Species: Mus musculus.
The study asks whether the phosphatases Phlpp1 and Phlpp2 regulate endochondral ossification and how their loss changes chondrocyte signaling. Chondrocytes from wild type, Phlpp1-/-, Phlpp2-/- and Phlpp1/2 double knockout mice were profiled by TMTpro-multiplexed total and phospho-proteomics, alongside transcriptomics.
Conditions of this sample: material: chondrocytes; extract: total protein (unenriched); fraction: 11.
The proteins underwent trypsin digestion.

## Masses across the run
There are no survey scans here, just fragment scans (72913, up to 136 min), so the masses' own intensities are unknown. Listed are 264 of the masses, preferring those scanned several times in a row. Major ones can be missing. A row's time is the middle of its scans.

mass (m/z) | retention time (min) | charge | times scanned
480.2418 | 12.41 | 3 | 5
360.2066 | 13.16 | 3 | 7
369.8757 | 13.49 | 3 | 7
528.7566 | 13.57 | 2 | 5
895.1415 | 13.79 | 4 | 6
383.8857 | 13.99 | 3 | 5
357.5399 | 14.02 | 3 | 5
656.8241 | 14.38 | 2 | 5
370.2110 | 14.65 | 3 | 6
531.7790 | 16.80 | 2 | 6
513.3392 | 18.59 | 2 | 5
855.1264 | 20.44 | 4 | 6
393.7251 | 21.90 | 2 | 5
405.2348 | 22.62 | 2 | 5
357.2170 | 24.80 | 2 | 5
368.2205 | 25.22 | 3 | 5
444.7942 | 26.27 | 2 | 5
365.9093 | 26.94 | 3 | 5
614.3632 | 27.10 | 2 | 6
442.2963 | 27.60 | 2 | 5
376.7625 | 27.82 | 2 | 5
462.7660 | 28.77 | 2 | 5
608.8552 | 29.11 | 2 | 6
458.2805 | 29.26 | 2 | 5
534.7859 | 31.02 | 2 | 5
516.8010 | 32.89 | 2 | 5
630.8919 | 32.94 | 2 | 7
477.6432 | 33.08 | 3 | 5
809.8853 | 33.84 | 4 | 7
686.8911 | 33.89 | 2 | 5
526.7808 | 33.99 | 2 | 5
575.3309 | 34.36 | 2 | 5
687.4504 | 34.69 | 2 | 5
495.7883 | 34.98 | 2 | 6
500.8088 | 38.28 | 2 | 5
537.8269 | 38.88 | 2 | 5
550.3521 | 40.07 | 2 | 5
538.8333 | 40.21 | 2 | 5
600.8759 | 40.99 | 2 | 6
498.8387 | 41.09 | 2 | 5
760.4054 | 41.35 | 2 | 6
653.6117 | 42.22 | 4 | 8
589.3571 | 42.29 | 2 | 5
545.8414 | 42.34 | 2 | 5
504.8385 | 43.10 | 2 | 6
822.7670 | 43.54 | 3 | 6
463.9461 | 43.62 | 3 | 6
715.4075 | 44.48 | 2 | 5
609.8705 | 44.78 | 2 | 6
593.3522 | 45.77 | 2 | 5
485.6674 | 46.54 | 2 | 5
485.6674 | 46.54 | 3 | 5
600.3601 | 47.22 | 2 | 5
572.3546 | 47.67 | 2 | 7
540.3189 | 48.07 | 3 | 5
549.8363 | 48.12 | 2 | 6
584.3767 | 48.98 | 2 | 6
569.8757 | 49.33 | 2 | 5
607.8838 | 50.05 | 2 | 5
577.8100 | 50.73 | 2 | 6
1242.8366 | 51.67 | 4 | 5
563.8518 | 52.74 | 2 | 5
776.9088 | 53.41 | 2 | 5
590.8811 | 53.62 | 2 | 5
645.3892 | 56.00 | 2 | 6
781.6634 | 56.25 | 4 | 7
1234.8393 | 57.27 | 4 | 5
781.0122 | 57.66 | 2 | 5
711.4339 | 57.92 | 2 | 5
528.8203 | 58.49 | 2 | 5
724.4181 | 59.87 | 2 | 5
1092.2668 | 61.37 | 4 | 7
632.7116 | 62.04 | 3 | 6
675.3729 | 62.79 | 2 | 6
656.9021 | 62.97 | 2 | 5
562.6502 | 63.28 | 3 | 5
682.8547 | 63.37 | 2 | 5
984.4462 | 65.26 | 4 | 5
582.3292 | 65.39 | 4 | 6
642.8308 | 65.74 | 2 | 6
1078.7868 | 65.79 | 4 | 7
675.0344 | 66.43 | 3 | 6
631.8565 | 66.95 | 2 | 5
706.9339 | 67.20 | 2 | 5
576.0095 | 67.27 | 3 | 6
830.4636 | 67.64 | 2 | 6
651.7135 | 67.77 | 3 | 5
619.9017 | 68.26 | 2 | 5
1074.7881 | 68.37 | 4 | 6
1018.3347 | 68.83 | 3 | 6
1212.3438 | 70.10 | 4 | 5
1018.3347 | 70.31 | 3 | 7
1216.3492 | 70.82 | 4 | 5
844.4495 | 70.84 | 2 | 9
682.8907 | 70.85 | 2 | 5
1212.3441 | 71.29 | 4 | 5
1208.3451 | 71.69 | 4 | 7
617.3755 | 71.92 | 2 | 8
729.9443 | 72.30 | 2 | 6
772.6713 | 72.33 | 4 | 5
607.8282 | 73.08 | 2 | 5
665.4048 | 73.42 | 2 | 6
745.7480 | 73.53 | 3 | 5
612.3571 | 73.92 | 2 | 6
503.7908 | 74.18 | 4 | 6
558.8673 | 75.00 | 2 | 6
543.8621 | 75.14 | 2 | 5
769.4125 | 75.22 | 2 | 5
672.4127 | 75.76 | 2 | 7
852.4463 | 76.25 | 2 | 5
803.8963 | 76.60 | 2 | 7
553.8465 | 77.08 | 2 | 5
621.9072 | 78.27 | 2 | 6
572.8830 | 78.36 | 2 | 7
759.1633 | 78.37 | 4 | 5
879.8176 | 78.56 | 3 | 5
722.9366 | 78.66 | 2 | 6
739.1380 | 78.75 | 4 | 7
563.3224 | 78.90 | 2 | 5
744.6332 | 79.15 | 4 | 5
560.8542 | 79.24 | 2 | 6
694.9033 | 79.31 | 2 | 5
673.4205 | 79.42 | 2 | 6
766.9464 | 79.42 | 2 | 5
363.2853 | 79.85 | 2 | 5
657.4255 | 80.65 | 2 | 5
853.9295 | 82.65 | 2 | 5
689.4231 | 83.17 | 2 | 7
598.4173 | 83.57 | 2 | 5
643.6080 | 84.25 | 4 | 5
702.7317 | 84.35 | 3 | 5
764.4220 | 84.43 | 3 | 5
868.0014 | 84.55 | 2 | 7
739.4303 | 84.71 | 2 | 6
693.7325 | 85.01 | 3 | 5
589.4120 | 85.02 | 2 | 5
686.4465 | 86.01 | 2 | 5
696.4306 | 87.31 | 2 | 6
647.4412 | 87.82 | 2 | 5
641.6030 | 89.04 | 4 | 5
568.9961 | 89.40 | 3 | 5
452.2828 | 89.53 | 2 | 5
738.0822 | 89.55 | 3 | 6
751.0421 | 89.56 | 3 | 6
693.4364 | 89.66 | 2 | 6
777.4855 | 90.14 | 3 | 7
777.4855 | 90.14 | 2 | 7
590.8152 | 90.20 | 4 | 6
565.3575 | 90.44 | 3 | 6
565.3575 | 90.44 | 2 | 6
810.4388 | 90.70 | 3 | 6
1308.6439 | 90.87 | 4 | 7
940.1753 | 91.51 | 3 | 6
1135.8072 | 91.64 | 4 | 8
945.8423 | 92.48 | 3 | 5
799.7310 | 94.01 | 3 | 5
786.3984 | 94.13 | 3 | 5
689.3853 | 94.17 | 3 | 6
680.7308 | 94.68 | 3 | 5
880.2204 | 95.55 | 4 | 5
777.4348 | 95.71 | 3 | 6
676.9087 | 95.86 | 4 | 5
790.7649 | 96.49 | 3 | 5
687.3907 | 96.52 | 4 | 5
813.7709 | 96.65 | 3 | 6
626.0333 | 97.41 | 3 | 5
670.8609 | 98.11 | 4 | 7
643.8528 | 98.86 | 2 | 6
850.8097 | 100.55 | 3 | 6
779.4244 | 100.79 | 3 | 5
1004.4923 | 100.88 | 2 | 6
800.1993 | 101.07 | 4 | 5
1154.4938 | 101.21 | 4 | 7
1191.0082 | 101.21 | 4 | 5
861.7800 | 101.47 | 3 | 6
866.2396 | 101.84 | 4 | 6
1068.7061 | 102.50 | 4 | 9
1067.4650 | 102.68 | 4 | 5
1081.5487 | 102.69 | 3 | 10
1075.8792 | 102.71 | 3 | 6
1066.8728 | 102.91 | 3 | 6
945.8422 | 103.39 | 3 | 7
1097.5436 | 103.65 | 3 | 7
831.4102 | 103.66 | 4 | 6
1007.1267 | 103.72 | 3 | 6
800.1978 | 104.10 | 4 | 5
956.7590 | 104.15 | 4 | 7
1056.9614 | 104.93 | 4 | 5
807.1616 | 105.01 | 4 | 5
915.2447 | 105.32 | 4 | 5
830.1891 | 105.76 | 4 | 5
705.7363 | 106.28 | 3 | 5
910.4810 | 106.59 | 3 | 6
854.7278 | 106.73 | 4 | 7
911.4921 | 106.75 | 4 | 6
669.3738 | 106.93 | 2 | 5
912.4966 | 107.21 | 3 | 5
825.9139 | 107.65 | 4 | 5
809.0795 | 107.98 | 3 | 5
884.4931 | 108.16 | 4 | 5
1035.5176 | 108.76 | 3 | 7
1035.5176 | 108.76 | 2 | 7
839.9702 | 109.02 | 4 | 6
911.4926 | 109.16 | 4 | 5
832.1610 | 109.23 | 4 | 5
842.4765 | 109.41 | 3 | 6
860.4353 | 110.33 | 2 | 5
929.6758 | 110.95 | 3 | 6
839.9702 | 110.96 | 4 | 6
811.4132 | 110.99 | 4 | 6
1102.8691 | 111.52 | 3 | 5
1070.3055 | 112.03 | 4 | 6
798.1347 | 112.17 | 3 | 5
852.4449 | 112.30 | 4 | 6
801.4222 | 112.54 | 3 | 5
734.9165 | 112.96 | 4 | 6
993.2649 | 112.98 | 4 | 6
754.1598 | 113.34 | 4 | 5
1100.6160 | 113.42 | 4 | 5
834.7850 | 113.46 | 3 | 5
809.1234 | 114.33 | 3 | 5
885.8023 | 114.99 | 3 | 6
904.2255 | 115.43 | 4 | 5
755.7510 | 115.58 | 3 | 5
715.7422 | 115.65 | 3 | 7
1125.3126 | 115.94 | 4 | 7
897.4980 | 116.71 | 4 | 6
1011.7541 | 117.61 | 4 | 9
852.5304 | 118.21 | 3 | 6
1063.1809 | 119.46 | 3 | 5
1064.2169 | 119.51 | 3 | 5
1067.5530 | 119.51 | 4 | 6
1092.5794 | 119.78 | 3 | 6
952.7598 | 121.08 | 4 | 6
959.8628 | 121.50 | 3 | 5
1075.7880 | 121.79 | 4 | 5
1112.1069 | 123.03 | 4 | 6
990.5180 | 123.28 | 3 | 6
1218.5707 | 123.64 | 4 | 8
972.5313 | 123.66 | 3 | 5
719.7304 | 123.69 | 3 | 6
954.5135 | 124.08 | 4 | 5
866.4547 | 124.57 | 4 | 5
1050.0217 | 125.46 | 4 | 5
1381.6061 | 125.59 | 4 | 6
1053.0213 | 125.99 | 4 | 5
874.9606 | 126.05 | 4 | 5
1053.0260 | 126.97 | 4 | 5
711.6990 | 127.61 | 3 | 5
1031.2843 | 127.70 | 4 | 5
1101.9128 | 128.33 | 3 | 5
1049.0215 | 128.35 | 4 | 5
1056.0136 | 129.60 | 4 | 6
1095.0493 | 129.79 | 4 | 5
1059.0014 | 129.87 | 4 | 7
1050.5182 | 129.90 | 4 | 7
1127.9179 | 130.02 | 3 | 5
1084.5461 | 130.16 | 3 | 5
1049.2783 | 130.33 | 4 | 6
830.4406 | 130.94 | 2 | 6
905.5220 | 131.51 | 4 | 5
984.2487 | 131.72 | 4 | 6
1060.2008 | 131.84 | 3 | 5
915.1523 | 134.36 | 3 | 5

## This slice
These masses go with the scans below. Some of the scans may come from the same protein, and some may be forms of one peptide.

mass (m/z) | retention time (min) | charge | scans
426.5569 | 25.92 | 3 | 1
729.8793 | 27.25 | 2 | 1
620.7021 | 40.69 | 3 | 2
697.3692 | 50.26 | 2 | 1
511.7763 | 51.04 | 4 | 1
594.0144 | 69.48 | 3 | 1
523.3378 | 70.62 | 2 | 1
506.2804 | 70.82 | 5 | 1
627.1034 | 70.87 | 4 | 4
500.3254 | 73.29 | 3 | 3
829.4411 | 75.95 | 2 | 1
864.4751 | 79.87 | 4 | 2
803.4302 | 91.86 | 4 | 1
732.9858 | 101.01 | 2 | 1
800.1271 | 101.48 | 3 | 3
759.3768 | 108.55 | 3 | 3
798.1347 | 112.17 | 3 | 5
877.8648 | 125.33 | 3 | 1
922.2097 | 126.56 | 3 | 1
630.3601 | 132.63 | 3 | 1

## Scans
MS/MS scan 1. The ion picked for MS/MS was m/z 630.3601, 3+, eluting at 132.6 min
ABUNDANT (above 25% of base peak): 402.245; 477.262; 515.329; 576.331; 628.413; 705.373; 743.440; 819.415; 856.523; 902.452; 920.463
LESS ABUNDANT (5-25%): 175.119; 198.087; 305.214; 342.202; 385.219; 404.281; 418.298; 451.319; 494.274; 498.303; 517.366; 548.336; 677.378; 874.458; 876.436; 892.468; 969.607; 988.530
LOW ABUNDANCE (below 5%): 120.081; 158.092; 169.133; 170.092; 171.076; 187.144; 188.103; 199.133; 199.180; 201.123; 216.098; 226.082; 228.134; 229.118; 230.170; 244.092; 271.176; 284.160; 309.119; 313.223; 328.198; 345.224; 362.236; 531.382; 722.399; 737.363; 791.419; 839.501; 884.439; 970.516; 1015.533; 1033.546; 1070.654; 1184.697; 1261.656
Best candidate: (tmtpro)-GDVENTILDILGGLR 99%
Ion assignments:
y1+	175.119
y3+	345.224
y4+	402.245
y5+	515.329
y6+	628.413
y7+	743.440
y8+	856.523
y9+	969.607
y10+	1070.654
y11+	1184.697
b1+	362.236
b2+	477.262
b3+	576.331
b4+	705.373
b5+	819.415
b6+	920.463
b7+	1033.546
b9+	1261.656
y1-NH3+	158.092
y2-NH3+	271.176
y3-NH3+	328.198
y4-NH3+	385.219
y5-NH3+	498.303
y8-NH3+	839.501
b6-H2O+	902.452
b7-H2O+	1015.533
a3+	548.336
a4+	677.378
a5+	791.419
a6+	892.468
internal NT-CO	188.103
internal NT-H2O	198.087
internal VE-CO	201.123
internal NT	216.098
internal EN-H2O	226.082
internal LGG	228.134
internal VE	229.118
internal EN	244.092
internal ILD	342.202
intact tag	305.214

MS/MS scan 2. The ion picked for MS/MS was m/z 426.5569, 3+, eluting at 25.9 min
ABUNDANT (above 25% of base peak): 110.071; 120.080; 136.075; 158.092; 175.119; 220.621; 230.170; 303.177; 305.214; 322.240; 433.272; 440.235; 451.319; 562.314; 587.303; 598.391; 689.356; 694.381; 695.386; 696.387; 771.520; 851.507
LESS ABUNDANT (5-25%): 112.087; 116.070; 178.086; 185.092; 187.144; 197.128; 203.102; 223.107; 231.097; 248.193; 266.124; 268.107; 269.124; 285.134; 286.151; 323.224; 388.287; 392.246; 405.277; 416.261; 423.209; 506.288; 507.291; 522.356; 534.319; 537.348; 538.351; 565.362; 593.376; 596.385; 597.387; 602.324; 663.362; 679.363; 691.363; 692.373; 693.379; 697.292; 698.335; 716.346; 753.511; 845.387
Best candidate: (tmtpro)-QEEFHQR 99%
Ion assignments:
y1+	175.119
y2+	303.177
y3+	440.235
y3++	220.621
y4+	587.303
y5+	716.346
y6+	845.387
b1+	433.272
b2+	562.314
b3+	691.363
y1-NH3+	158.092
y2-NH3+	286.151
y3-NH3+	423.209
y5-H2O+	698.335
a1+	405.277
a2+	534.319
a3+	663.362
internal HQ	266.124
internal FH	285.134
Imm-H	110.071
Imm-R-NH3	112.087
Imm-F	120.080
intact tag	305.214

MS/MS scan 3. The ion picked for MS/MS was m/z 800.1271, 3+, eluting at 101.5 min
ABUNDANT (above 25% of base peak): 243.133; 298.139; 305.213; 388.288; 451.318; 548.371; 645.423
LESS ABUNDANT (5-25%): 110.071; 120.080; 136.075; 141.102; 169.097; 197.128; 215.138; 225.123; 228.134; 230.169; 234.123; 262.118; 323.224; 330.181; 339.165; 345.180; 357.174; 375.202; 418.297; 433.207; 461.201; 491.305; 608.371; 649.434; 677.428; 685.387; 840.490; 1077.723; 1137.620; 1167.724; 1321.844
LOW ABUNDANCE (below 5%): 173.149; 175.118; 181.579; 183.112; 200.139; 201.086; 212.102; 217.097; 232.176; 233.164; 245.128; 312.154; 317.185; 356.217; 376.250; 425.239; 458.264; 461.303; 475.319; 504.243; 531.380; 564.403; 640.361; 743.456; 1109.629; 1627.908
Best candidate: IEINFPAEYPFK(tmtpro)PPK(tmtpro) 99%
Ion assignments:
y1+	451.318
y2+	548.371
y3+	645.423
y4+	1077.723
y6+	1321.844
b2+	243.133
b3+	356.217
b2-H2O+	225.123
a2+	215.138
internal PA-CO	141.102
internal PA	169.097
internal IN-CO	200.139
internal AE	201.086
internal IN	228.134
internal NF-CO	234.123
internal FP	245.128
internal NF	262.118
internal PAE	298.139
internal EIN-H2O	339.165
internal EIN	357.174
internal INF	375.202
internal PAEY	461.201
internal EINF	504.243
internal PFK(tmtpro)	677.428
internal YPFK(tmtpro)	840.490
Imm-F	120.080
Imm-Y	136.075
intact tag	305.213

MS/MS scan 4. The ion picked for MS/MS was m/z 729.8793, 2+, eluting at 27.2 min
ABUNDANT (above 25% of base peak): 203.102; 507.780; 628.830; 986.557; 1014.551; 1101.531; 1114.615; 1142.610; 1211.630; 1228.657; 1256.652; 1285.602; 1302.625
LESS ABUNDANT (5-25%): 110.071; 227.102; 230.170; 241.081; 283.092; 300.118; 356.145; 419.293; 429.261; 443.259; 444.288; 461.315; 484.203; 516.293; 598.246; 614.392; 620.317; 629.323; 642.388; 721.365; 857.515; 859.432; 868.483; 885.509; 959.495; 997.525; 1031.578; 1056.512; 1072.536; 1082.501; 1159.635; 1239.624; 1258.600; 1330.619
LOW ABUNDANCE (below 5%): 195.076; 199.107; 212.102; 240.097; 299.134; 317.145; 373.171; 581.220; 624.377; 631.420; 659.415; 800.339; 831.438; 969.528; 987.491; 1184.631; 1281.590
Best candidate: (tmtpro)-RPTPEEQNPS 99%
Ion assignments:
y2+	203.102
y3+	317.145
y7+	800.339
b1+	461.315
b3+	659.415
b5+	885.509
b5++	443.259
b6+	1014.551
b6++	507.780
b7+	1142.610
b8+	1256.652
b8++	628.830
y3-H2O+	299.134
y3-NH3+	300.118
b3-NH3+	642.388
b5-NH3+	868.483
b6-NH3+	997.525
b8-NH3+	1239.624
b8-NH3++	620.317
a3+	631.420
a5+	857.515
a6+	986.557
a7+	1114.615
a8+	1228.657
prec-NH3++	721.365
internal PEE	356.145
internal PEEQ	484.203
internal PEEQN	598.246

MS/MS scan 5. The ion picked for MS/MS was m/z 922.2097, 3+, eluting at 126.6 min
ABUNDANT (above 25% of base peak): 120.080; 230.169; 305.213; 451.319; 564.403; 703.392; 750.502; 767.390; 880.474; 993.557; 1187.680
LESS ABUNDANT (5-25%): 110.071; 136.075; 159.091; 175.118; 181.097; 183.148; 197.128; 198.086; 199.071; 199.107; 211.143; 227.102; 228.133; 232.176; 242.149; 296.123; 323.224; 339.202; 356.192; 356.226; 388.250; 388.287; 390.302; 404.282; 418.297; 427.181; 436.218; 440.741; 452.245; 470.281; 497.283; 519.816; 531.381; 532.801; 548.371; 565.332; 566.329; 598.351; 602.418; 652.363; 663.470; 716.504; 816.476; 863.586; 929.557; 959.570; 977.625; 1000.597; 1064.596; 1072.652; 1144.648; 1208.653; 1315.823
Best candidate: (tmtpro)-M(ox)ISDLIASGIQPLQNLSVLK(tmtpro) 99%
Ion assignments:
y1+	451.319
y2+	564.403
y3+	663.470
y4+	750.502
y5+	863.586
y6+	977.625
y9+	1315.823
b1+	452.245
b2+	565.332
b3+	652.363
b4+	767.390
b5+	880.474
b6+	993.557
b7+	1064.596
b9+	1208.653
b4-CH4SO+	703.392
b5-CH4SO+	816.476
b6-CH4SO+	929.557
b7-CH4SO+	1000.597
b9-CH4SO+	1144.648
internal PL-CO	183.148
internal PL	211.143
internal NL	228.133
internal IQ	242.149
internal IQP	339.202
internal LQN	356.192
internal PLQNL	566.329
intact tag	305.213
Another precursor seems to contribute: (tmtpro)-LLAIEDIDPTLVYIQYM(ox)K(tmtpro)/3 at m/z 921.52, with b2+ 531.381, y2+ 598.351, b3+ 602.418, b6+ 959.570, b7+ 1072.652, b8+ 1187.680

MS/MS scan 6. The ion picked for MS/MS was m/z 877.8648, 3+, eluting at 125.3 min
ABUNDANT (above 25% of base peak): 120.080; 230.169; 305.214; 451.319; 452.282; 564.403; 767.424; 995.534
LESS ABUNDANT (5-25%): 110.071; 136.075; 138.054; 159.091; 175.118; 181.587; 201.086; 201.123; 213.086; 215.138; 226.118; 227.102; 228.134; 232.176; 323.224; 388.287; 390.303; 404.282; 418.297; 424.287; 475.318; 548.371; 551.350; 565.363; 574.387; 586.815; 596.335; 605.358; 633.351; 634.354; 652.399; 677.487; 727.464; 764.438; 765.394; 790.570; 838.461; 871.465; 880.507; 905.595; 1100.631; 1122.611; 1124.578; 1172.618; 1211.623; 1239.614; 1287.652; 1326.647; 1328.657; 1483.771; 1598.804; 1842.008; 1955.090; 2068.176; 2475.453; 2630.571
Best candidate: (tmtpro)-FVTDIDELGK(tmtpro)DLLLK(tmtpro) 99%
Ion assignments:
y1+	451.319
y2+	564.403
y3+	677.487
y4+	790.570
y5+	905.595
b1+	452.282
b2+	551.350
b3+	652.399
b4+	767.424
b5+	880.507
b6+	995.534
b7+	1124.578
b11+	1842.008
b12+	1955.090
b13+	2068.176
a1+	424.287
internal VT	201.123
internal GK(tmtpro)D	605.358
Imm-F	120.080
intact tag	305.214

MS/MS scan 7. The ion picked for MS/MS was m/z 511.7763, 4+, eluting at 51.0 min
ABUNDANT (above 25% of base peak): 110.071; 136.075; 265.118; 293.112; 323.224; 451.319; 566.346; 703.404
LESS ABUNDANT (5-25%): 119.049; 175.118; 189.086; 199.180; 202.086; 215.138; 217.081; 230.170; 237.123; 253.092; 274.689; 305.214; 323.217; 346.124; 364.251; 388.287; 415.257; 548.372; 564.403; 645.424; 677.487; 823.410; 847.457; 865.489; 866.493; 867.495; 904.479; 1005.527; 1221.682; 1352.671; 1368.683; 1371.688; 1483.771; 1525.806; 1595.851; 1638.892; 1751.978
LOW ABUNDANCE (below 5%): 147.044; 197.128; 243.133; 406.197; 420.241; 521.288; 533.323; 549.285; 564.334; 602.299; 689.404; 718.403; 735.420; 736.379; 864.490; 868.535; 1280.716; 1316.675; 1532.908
Best candidate: (tmtpro)-YELISETGGSHDK(tmtpro) 99%
Ion assignments:
y1+	451.319
y2+	566.346
y3+	703.404
y5+	847.457
y6+	904.479
y7+	1005.527
y9-H2O++	602.299
y10-H2O+	1316.675
Imm-H	110.071
Imm-Y	136.075
intact tag	305.214

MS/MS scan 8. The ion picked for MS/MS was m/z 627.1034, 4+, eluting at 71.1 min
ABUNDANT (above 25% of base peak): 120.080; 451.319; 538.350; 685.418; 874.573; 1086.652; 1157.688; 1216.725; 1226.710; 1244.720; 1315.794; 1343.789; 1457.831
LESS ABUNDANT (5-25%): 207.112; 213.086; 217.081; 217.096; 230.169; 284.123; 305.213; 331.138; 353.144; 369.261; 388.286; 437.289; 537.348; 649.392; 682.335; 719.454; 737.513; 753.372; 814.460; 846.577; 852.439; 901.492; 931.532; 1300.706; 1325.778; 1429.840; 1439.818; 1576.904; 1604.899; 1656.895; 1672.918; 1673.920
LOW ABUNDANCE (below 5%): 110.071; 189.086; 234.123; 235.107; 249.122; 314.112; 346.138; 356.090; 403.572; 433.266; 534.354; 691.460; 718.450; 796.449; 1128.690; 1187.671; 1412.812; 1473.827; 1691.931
Best candidate: (tmtpro)-K(tmtpro)HPDASVNFSEFSK(tmtpro) 99%
Ion assignments:
y1+	451.319
y2+	538.350
y3+	685.418
y4+	814.460
y5+	901.492
b1+	737.513
b1++	369.261
b2+	874.573
b4+	1086.652
b5+	1157.688
b6+	1244.720
b7+	1343.789
b8+	1457.831
b9+	1604.899
b10+	1691.931
y4-H2O+	796.449
b6-H2O+	1226.710
b7-H2O+	1325.778
b8-H2O+	1439.818
b10-H2O+	1673.920
a2+	846.577
a6+	1216.725
a7+	1315.794
a8+	1429.840
a9+	1576.904
internal SE-CO	189.086
internal FS-CO	207.112
internal PD	213.086
internal SE	217.081
internal FS-H2O	217.096
internal FS	235.107
internal PDA	284.123
Imm-H	110.071
Imm-F	120.080
intact tag	305.213

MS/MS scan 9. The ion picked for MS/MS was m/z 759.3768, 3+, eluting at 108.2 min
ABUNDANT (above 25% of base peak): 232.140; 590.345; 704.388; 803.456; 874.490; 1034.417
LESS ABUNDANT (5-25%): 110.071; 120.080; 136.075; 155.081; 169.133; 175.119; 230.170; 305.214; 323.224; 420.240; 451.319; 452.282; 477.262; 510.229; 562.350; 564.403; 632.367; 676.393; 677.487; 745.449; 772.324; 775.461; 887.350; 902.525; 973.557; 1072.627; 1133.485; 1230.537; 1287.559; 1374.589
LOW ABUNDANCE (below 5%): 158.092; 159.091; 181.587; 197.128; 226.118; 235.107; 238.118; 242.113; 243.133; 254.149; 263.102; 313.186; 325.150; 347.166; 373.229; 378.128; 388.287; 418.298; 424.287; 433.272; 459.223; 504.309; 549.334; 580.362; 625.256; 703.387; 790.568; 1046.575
Best candidate: (tmtpro)-N(deam)GINVVSGPVFDFDYDGR 99%
Ion assignments:
y1+	175.119
y2+	232.140
y3+	347.166
y4+	510.229
y5+	625.256
y6+	772.324
y7+	887.350
y8+	1034.417
y9+	1133.485
y10+	1230.537
y11+	1287.559
y12+	1374.589
b1+	420.240
b2+	477.262
b3+	590.345
b4+	704.388
b5+	803.456
b6+	902.525
b8+	1046.575
y1-NH3+	158.092
a3+	562.350
a4+	676.393
a5+	775.461
internal GP	155.081
internal PV-CO	169.133
internal PV	197.128
internal FD-CO	235.107
internal SGP	242.113
internal GPV	254.149
internal FD	263.102
internal NVV	313.186
internal DFD	378.128
internal PVFD	459.223
Imm-F	120.080
Imm-Y	136.075
intact tag	305.214

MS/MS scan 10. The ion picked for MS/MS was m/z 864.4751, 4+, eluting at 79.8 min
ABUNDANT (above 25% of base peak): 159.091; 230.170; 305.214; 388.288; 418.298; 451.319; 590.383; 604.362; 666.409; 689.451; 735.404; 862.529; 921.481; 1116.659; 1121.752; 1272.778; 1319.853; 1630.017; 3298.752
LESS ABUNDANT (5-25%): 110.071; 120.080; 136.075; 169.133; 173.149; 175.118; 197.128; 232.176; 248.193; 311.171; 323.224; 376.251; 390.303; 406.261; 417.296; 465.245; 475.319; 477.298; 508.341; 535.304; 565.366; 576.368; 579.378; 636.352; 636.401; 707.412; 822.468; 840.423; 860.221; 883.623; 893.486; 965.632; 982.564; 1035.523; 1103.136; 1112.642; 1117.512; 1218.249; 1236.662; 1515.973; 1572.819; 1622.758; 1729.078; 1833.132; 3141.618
Best candidate: (tmtpro)-LGEMWNNTAADDK(tmtpro)QPYEK(tmtpro)K(tmtpro) 99%
Ion assignments:
y1+	451.319
y2+	883.623
y5+	1272.778
y7+	1833.132
y11++	1103.136
b1+	418.298
b2+	475.319
b3+	604.362
b4+	735.404
b5+	921.481
b6+	1035.523
a1+	390.303
a3+	576.368
a4+	707.412
a5+	893.486
prec-NH3++++	860.221
internal PYEK(tmtpro)	822.468
Imm-Y	136.075
Imm-W	159.091
intact tag	305.214

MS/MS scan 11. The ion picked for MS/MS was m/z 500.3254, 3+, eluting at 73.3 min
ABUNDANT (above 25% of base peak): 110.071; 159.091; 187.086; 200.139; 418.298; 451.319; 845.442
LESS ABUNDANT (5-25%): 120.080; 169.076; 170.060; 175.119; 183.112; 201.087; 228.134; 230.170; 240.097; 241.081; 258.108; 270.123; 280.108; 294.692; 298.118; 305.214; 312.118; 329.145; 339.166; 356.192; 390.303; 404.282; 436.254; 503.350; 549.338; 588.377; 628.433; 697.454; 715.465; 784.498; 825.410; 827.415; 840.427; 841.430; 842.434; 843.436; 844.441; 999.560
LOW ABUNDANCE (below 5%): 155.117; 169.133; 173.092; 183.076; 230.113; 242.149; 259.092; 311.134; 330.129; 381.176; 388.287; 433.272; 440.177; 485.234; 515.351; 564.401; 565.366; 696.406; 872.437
Best candidate: (tmtpro)-IPLSPVHK(tmtpro) 99%
Ion assignments:
y1+	451.319
y2+	588.377
y2++	294.692
y4+	784.498
b1+	418.298
b2+	515.351
b3+	628.433
b4+	715.465
b4-H2O+	697.454
a1+	390.303
Imm-H	110.071
intact tag	305.214

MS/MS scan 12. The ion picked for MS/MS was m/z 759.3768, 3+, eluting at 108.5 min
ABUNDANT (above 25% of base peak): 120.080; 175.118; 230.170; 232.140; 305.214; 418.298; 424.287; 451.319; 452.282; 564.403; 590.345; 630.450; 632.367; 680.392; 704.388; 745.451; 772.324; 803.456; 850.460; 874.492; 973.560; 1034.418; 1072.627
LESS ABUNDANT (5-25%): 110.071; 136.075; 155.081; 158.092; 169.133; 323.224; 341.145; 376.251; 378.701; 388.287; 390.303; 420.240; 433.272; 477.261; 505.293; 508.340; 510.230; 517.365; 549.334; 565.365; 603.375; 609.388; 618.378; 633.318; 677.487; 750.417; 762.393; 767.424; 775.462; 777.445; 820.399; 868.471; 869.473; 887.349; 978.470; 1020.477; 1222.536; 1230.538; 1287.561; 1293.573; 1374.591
The same precursor as scan 9 and at about the same time. Recurring here: scan 9's y2+, y4+, y6+, y7+, y8+, y10+, y11+ and y12+.
Best candidate: (tmtpro)-N(deam)GINVVSGPVFDFDYDGR 99%
Ion assignments:
y1+	175.118
y2+	232.140
y4+	510.230
y6+	772.324
y7+	887.349
y8+	1034.418
y10+	1230.538
y11+	1287.561
y12+	1374.591
b1+	420.240
b2+	477.261
b3+	590.345
b4+	704.388
b5+	803.456
y1-NH3+	158.092
a5+	775.462
Imm-F	120.080
Imm-Y	136.075
intact tag	305.214

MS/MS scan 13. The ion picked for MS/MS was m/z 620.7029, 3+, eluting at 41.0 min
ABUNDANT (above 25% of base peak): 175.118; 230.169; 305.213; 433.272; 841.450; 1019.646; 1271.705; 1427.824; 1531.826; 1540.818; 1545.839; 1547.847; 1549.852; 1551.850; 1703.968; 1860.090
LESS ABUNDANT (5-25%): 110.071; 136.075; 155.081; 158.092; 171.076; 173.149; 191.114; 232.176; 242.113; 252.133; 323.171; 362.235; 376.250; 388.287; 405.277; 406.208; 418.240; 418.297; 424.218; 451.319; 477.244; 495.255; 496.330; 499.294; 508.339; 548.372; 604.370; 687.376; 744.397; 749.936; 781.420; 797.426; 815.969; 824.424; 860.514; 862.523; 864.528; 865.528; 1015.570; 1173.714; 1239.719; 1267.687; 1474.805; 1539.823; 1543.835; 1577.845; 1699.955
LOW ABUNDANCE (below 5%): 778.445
Best candidate: (tmtpro)-GAPGK(tmtpro)PGPATATAR 99%
Ion assignments:
y1+	175.118
y4+	418.240
y7+	687.376
y8+	744.397
y9+	841.450
y12+	1427.824
y13++	749.936
b1+	362.235
b2+	433.272
b5+	1019.646
b7+	1173.714
y1-NH3+	158.092
y9-NH3+	824.424
a2+	405.277
prec+	1860.090
internal PGP	252.133
internal PGPA	323.171
internal PGPAT	424.218
internal PGPATA	495.255
intact tag	305.213

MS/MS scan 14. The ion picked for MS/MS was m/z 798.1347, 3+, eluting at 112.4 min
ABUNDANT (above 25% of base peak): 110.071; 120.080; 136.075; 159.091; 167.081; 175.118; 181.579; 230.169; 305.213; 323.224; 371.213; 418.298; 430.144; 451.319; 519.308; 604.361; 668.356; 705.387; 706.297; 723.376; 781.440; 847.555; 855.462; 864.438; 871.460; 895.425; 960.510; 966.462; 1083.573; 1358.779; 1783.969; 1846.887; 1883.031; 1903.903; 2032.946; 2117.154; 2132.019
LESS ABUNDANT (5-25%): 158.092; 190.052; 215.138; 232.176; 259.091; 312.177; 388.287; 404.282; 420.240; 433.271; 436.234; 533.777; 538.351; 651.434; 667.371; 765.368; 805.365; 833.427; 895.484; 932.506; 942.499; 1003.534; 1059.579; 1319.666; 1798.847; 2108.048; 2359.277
Best candidate: (tmtpro)-AEYLHTWGGLLPVISK(tmtpro) 90%
Ion assignments:
y1+	451.319
y2+	538.351
y3+	651.434
y5+	847.555
b3+	668.356
b4+	781.440
b9+	1319.666
Imm-H	110.071
Imm-Y	136.075
Imm-W	159.091
intact tag	305.213

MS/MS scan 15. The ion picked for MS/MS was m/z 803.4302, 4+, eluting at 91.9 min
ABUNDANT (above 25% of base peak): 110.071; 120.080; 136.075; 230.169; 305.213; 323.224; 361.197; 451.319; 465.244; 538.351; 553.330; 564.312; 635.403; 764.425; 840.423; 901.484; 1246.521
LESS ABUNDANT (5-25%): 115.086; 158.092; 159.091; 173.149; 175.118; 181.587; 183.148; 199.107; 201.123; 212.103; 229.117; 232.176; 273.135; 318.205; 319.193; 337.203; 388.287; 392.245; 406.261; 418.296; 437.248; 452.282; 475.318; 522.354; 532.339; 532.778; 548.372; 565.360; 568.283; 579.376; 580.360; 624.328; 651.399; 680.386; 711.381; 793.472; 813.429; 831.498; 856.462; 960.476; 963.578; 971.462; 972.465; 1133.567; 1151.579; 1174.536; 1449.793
Best candidate: (tmtpro)-TFPNHYSIVTGLYPESHGIIDNK(tmtpro) 99%
Ion assignments:
y1+	451.319
y2+	565.360
y3+	680.386
y4+	793.472
y6+	963.578
b1+	406.261
b2+	553.330
b4+	764.425
b5+	901.484
b6++	532.778
b7+	1151.579
b7-H2O+	1133.567
Imm-H	110.071
Imm-F	120.080
Imm-Y	136.075
intact tag	305.213

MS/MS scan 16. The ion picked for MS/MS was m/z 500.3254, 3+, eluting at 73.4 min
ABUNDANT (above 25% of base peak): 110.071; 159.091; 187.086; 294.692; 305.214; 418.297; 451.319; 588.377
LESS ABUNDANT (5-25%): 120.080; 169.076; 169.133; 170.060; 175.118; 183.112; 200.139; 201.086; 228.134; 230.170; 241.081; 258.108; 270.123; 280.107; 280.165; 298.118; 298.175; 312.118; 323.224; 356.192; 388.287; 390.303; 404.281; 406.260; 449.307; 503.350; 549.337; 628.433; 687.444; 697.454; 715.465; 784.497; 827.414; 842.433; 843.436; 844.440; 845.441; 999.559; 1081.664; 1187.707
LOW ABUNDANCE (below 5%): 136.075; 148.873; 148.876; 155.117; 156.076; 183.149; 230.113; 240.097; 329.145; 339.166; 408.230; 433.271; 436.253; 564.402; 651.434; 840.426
The same precursor as scan 11 and at about the same time. Recurring here: scan 11's b1+, b3+, b4+, y1+, y2+, y2++ and y4+.
Best candidate: (tmtpro)-IPLSPVHK(tmtpro) 99%
Ion assignments:
y1+	451.319
y2+	588.377
y2++	294.692
y3+	687.444
y4+	784.497
y7+	1081.664
b1+	418.297
b3+	628.433
b4+	715.465
b4-H2O+	697.454
a1+	390.303
internal PLS-H2O	280.165
internal PLS	298.175
Imm-H	110.071
intact tag	305.214

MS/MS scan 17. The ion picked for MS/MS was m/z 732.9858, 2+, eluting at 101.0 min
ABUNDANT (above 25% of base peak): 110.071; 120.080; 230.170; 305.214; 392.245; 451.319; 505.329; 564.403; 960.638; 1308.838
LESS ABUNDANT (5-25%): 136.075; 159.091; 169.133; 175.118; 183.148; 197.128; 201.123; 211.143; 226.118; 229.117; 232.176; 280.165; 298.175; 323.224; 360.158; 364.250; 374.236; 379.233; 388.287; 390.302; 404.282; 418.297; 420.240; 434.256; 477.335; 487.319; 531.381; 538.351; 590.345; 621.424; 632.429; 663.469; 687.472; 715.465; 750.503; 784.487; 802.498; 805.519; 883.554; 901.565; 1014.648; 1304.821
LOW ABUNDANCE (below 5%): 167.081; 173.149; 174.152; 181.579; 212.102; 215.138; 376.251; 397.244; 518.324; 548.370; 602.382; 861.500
Best candidate: (tmtpro)-SLPLSVLK(tmtpro) 99%
Ion assignments:
y1+	451.319
y2+	564.403
y3+	663.469
y4+	750.503
y6+	960.638
b1+	392.245
b2+	505.329
b3+	602.382
b4+	715.465
b5+	802.498
b6+	901.565
b7+	1014.648
b2-H2O+	487.319
b5-H2O+	784.487
b6-H2O+	883.554
a1+	364.250
a2+	477.335
a4+	687.472
internal LP-CO	183.148
internal LS	201.123
internal LP	211.143
internal PLS-H2O	280.165
internal PLS	298.175
internal PLSV	397.244
intact tag	305.214

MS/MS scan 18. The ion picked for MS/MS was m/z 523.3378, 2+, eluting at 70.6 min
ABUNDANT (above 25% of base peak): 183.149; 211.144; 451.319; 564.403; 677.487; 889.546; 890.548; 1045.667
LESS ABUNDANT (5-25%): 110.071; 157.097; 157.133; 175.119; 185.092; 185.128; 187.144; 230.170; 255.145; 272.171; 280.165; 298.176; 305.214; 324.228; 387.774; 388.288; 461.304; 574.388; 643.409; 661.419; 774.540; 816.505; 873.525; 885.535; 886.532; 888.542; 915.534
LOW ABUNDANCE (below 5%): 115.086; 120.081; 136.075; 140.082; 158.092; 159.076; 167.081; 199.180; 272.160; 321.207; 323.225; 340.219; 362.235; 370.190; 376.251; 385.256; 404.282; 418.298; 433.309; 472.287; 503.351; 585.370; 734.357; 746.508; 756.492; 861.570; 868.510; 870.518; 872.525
Best candidate: (tmtpro)-GVISIPR 65%; alternatively (tmtpro)-GVIISPR 10%; alternatively anything else 25%
The peaks leave doubt about the order of one residue pair.
Ion assignments under the best match:
y1+	175.119
y2+	272.171
y3+	385.256
y4+	472.287
y5+	585.370
b1+	362.235
b2+	461.304
b3+	574.388
b4+	661.419
y1-NH3+	158.092
y2-NH3+	255.145
b4-H2O+	643.409
b5-H2O+	756.492
a2+	433.309
prec+	1045.667
intact tag	305.214

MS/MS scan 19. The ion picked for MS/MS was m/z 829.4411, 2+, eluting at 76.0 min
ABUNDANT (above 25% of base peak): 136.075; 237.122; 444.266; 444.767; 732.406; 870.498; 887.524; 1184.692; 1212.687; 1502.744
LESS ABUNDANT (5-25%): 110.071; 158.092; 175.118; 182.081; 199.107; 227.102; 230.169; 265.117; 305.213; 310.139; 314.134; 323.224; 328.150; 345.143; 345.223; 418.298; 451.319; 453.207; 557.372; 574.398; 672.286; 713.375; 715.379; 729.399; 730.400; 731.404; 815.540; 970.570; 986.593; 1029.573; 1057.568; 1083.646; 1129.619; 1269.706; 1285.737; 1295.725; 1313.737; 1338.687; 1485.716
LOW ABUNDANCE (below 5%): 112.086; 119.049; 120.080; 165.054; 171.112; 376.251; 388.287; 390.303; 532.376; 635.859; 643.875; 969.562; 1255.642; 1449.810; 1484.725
Best candidate: (tmtpro)-LRPTDVPETYY 99%
Ion assignments:
y1+	182.081
y2+	345.143
y5+	672.286
b1+	418.298
b2+	574.398
b5+	887.524
b5++	444.266
b6+	986.593
b7+	1083.646
b8+	1212.687
b9+	1313.737
b2-NH3+	557.372
b5-NH3+	870.498
b6-NH3+	969.562
b9-H2O+	1295.725
a1+	390.303
a8+	1184.692
a9+	1285.737
internal PT-CO	171.112
internal PT	199.107
internal PE	227.102
internal TY-CO	237.122
internal TY	265.117
internal PET-H2O	310.139
internal PTD	314.134
internal PET	328.150
Imm-R-NH3	112.086
Imm-Y	136.075
intact tag	305.213
b5++ isotope	444.767

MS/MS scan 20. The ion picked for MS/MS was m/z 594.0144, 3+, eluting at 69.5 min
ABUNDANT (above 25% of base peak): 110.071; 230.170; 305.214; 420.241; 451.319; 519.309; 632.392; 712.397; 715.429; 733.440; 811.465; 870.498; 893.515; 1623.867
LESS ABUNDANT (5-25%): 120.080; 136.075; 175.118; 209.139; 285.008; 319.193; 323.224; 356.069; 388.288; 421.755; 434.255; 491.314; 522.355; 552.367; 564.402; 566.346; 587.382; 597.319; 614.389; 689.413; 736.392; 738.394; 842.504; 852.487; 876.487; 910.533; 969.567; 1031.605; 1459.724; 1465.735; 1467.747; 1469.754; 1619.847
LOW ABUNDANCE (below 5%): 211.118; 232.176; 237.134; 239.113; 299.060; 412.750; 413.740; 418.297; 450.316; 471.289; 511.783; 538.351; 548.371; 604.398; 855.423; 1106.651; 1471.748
Best candidate: (tmtpro)-DVITHVVC(cam)TK(tmtpro) 99%
Ion assignments:
y1+	451.319
y2+	552.367
y3+	712.397
y4+	811.465
y5+	910.533
b1+	420.241
b2+	519.309
b3+	632.392
b4+	733.440
b5+	870.498
b6+	969.567
y5-NH3+	893.515
b4-H2O+	715.429
b5-H2O+	852.487
a2+	491.314
a3+	604.398
a5+	842.504
internal HV-CO	209.139
internal TH-CO	211.118
internal HV	237.134
internal TH	239.113
Imm-H	110.071
intact tag	305.214

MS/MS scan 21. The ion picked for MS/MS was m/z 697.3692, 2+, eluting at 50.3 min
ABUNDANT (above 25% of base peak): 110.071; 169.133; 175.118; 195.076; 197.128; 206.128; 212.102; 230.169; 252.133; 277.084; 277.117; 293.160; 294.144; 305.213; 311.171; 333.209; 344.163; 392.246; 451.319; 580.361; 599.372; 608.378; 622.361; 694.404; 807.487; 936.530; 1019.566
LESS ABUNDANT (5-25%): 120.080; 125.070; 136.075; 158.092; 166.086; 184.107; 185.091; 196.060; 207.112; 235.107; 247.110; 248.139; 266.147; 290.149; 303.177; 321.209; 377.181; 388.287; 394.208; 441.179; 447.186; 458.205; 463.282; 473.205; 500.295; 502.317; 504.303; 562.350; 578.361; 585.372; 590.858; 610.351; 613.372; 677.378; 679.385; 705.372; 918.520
Best candidate: NPVM(ox)ELNEK(tmtpro) 99%
Ion assignments:
y1+	451.319
y2+	580.361
y3+	694.404
y4+	807.487
y5+	936.530
b2+	212.102
b3+	311.171
b4+	458.205
y2-H2O+	562.350
y3-NH3+	677.378
y5-H2O+	918.520
y6-CH4SO+	1019.566
b2-NH3+	195.076
b3-H2O+	293.160
b3-NH3+	294.144
b4-CH4SO+	394.208
b4-NH3+	441.179
a2+	184.107
internal PVM(ox)	344.163
internal PVM(ox)E	473.205
intact tag	305.213

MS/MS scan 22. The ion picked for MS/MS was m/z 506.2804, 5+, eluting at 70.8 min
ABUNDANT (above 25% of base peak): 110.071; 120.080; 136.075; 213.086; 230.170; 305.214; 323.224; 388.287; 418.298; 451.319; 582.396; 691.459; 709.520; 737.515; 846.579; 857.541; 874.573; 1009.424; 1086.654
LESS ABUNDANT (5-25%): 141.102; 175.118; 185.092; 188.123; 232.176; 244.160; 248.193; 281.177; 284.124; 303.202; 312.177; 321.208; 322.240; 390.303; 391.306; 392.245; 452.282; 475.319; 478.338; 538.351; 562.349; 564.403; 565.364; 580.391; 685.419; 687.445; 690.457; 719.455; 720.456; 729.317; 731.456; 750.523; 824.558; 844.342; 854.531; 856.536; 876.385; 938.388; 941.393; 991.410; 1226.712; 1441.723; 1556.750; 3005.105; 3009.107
Relative to scan 8, the neutral mass is about 21.98 Da heavier. Recurring here: that scan's b1+, b2+, b4+, y1+, y2+ and y3+.
Best candidate: (tmtpro)-K(tmtpro)HPDASVNFSEFSK(tmtpro) + a sodium ion in place of a proton (+21.982 Da) (site open) 90%
Ion assignments:
y1+	451.319
y2+	538.351
y3+	685.419
y10+	1441.723
y11+	1556.750
b1+	737.515
b2+	874.573
b4+	1086.654
b2-NH3+	857.541
b6-H2O+	1226.712
a1+	709.520
a2+	846.579
internal PD-CO	185.092
internal PD	213.086
internal PDA	284.124
Imm-H	110.071
Imm-F	120.080
intact tag	305.214

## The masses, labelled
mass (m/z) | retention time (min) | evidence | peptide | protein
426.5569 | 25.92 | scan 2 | (tmtpro)-QEEFHQR | Il17ra
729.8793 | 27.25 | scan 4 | (tmtpro)-RPTPEEQNPS | Il17ra
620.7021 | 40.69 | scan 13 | (tmtpro)-GAPGK(tmtpro)PGPATATAR | Nom1
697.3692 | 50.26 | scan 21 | NPVM(ox)ELNEK(tmtpro) | Ilf3 (or a close relative)
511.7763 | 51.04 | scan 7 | (tmtpro)-YELISETGGSHDK(tmtpro) | Ilf3 (or a close relative)
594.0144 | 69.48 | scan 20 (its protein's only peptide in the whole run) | (tmtpro)-DVITHVVC(cam)TK(tmtpro) | Ppwd1 (rests on one peptide)
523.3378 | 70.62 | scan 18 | (tmtpro)-GVISIPR (uncertain) | -
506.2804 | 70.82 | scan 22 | (tmtpro)-K(tmtpro)HPDASVNFSEFSK(tmtpro) and a sodium ion in place of a proton (+21.982 Da), position not fixed by the fragments | Hmgb1
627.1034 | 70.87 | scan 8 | (tmtpro)-K(tmtpro)HPDASVNFSEFSK(tmtpro) | Hmgb1
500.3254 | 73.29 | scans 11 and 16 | (tmtpro)-IPLSPVHK(tmtpro) | Enpp1
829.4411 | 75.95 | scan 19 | (tmtpro)-LRPTDVPETYY | Enpp1
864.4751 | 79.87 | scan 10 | (tmtpro)-LGEMWNNTAADDK(tmtpro)QPYEK(tmtpro)K(tmtpro) | Hmgb1
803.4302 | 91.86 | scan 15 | (tmtpro)-TFPNHYSIVTGLYPESHGIIDNK(tmtpro) | Enpp1
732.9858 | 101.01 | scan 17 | (tmtpro)-SLPLSVLK(tmtpro) | Nom1
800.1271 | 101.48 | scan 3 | IEINFPAEYPFK(tmtpro)PPK(tmtpro) | Ube2l3
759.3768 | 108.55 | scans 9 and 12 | (tmtpro)-N(deam)GINVVSGPVFDFDYDGR | Enpp1
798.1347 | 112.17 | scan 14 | (tmtpro)-AEYLHTWGGLLPVISK(tmtpro) | Enpp1
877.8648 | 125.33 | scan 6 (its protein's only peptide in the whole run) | (tmtpro)-FVTDIDELGK(tmtpro)DLLLK(tmtpro) | Cdk6 (rests on one peptide)
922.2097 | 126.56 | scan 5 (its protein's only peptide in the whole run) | (tmtpro)-M(ox)ISDLIASGIQPLQNLSVLK(tmtpro) | Gstz1 (rests on one peptide)
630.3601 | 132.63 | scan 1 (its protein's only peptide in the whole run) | (tmtpro)-GDVENTILDILGGLR | Gmpr (rests on one peptide)

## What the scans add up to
- Scans 2 and 4: 2 peptides of Interleukin-17 receptor A (Il17ra, Q60943). These scans cover residues 257-263 and 855-864 of its 864 residues.
- Scans 7 and 21: 2 peptides of Interleukin enhancer-binding factor 3 (Ilf3, Q9Z1X4). These scans cover residues 527-535 and 541-553 of its 898 residues. Each could also come from a close relative.
- Scans 8, 10 and 22: 2 peptides of High mobility group protein B1 (Hmgb1, P63158). These scans cover residues 30-43 and 129-147 of its 215 residues.
- Scans 9, 11, 12, 14, 15, 16 and 19: 5 peptides of Ectonucleotide pyrophosphatase/phosphodiesterase family member 1 (Enpp1, P06802). These scans cover residues 204-219, 238-260, 439-449, 699-706 and 770-787 of its 906 residues.
- Scans 13 and 17: 2 peptides of Nucleolar MIF4G domain-containing protein 1 (Nom1, Q3UFM5). These scans cover residues 162-175 and 753-760 of its 854 residues.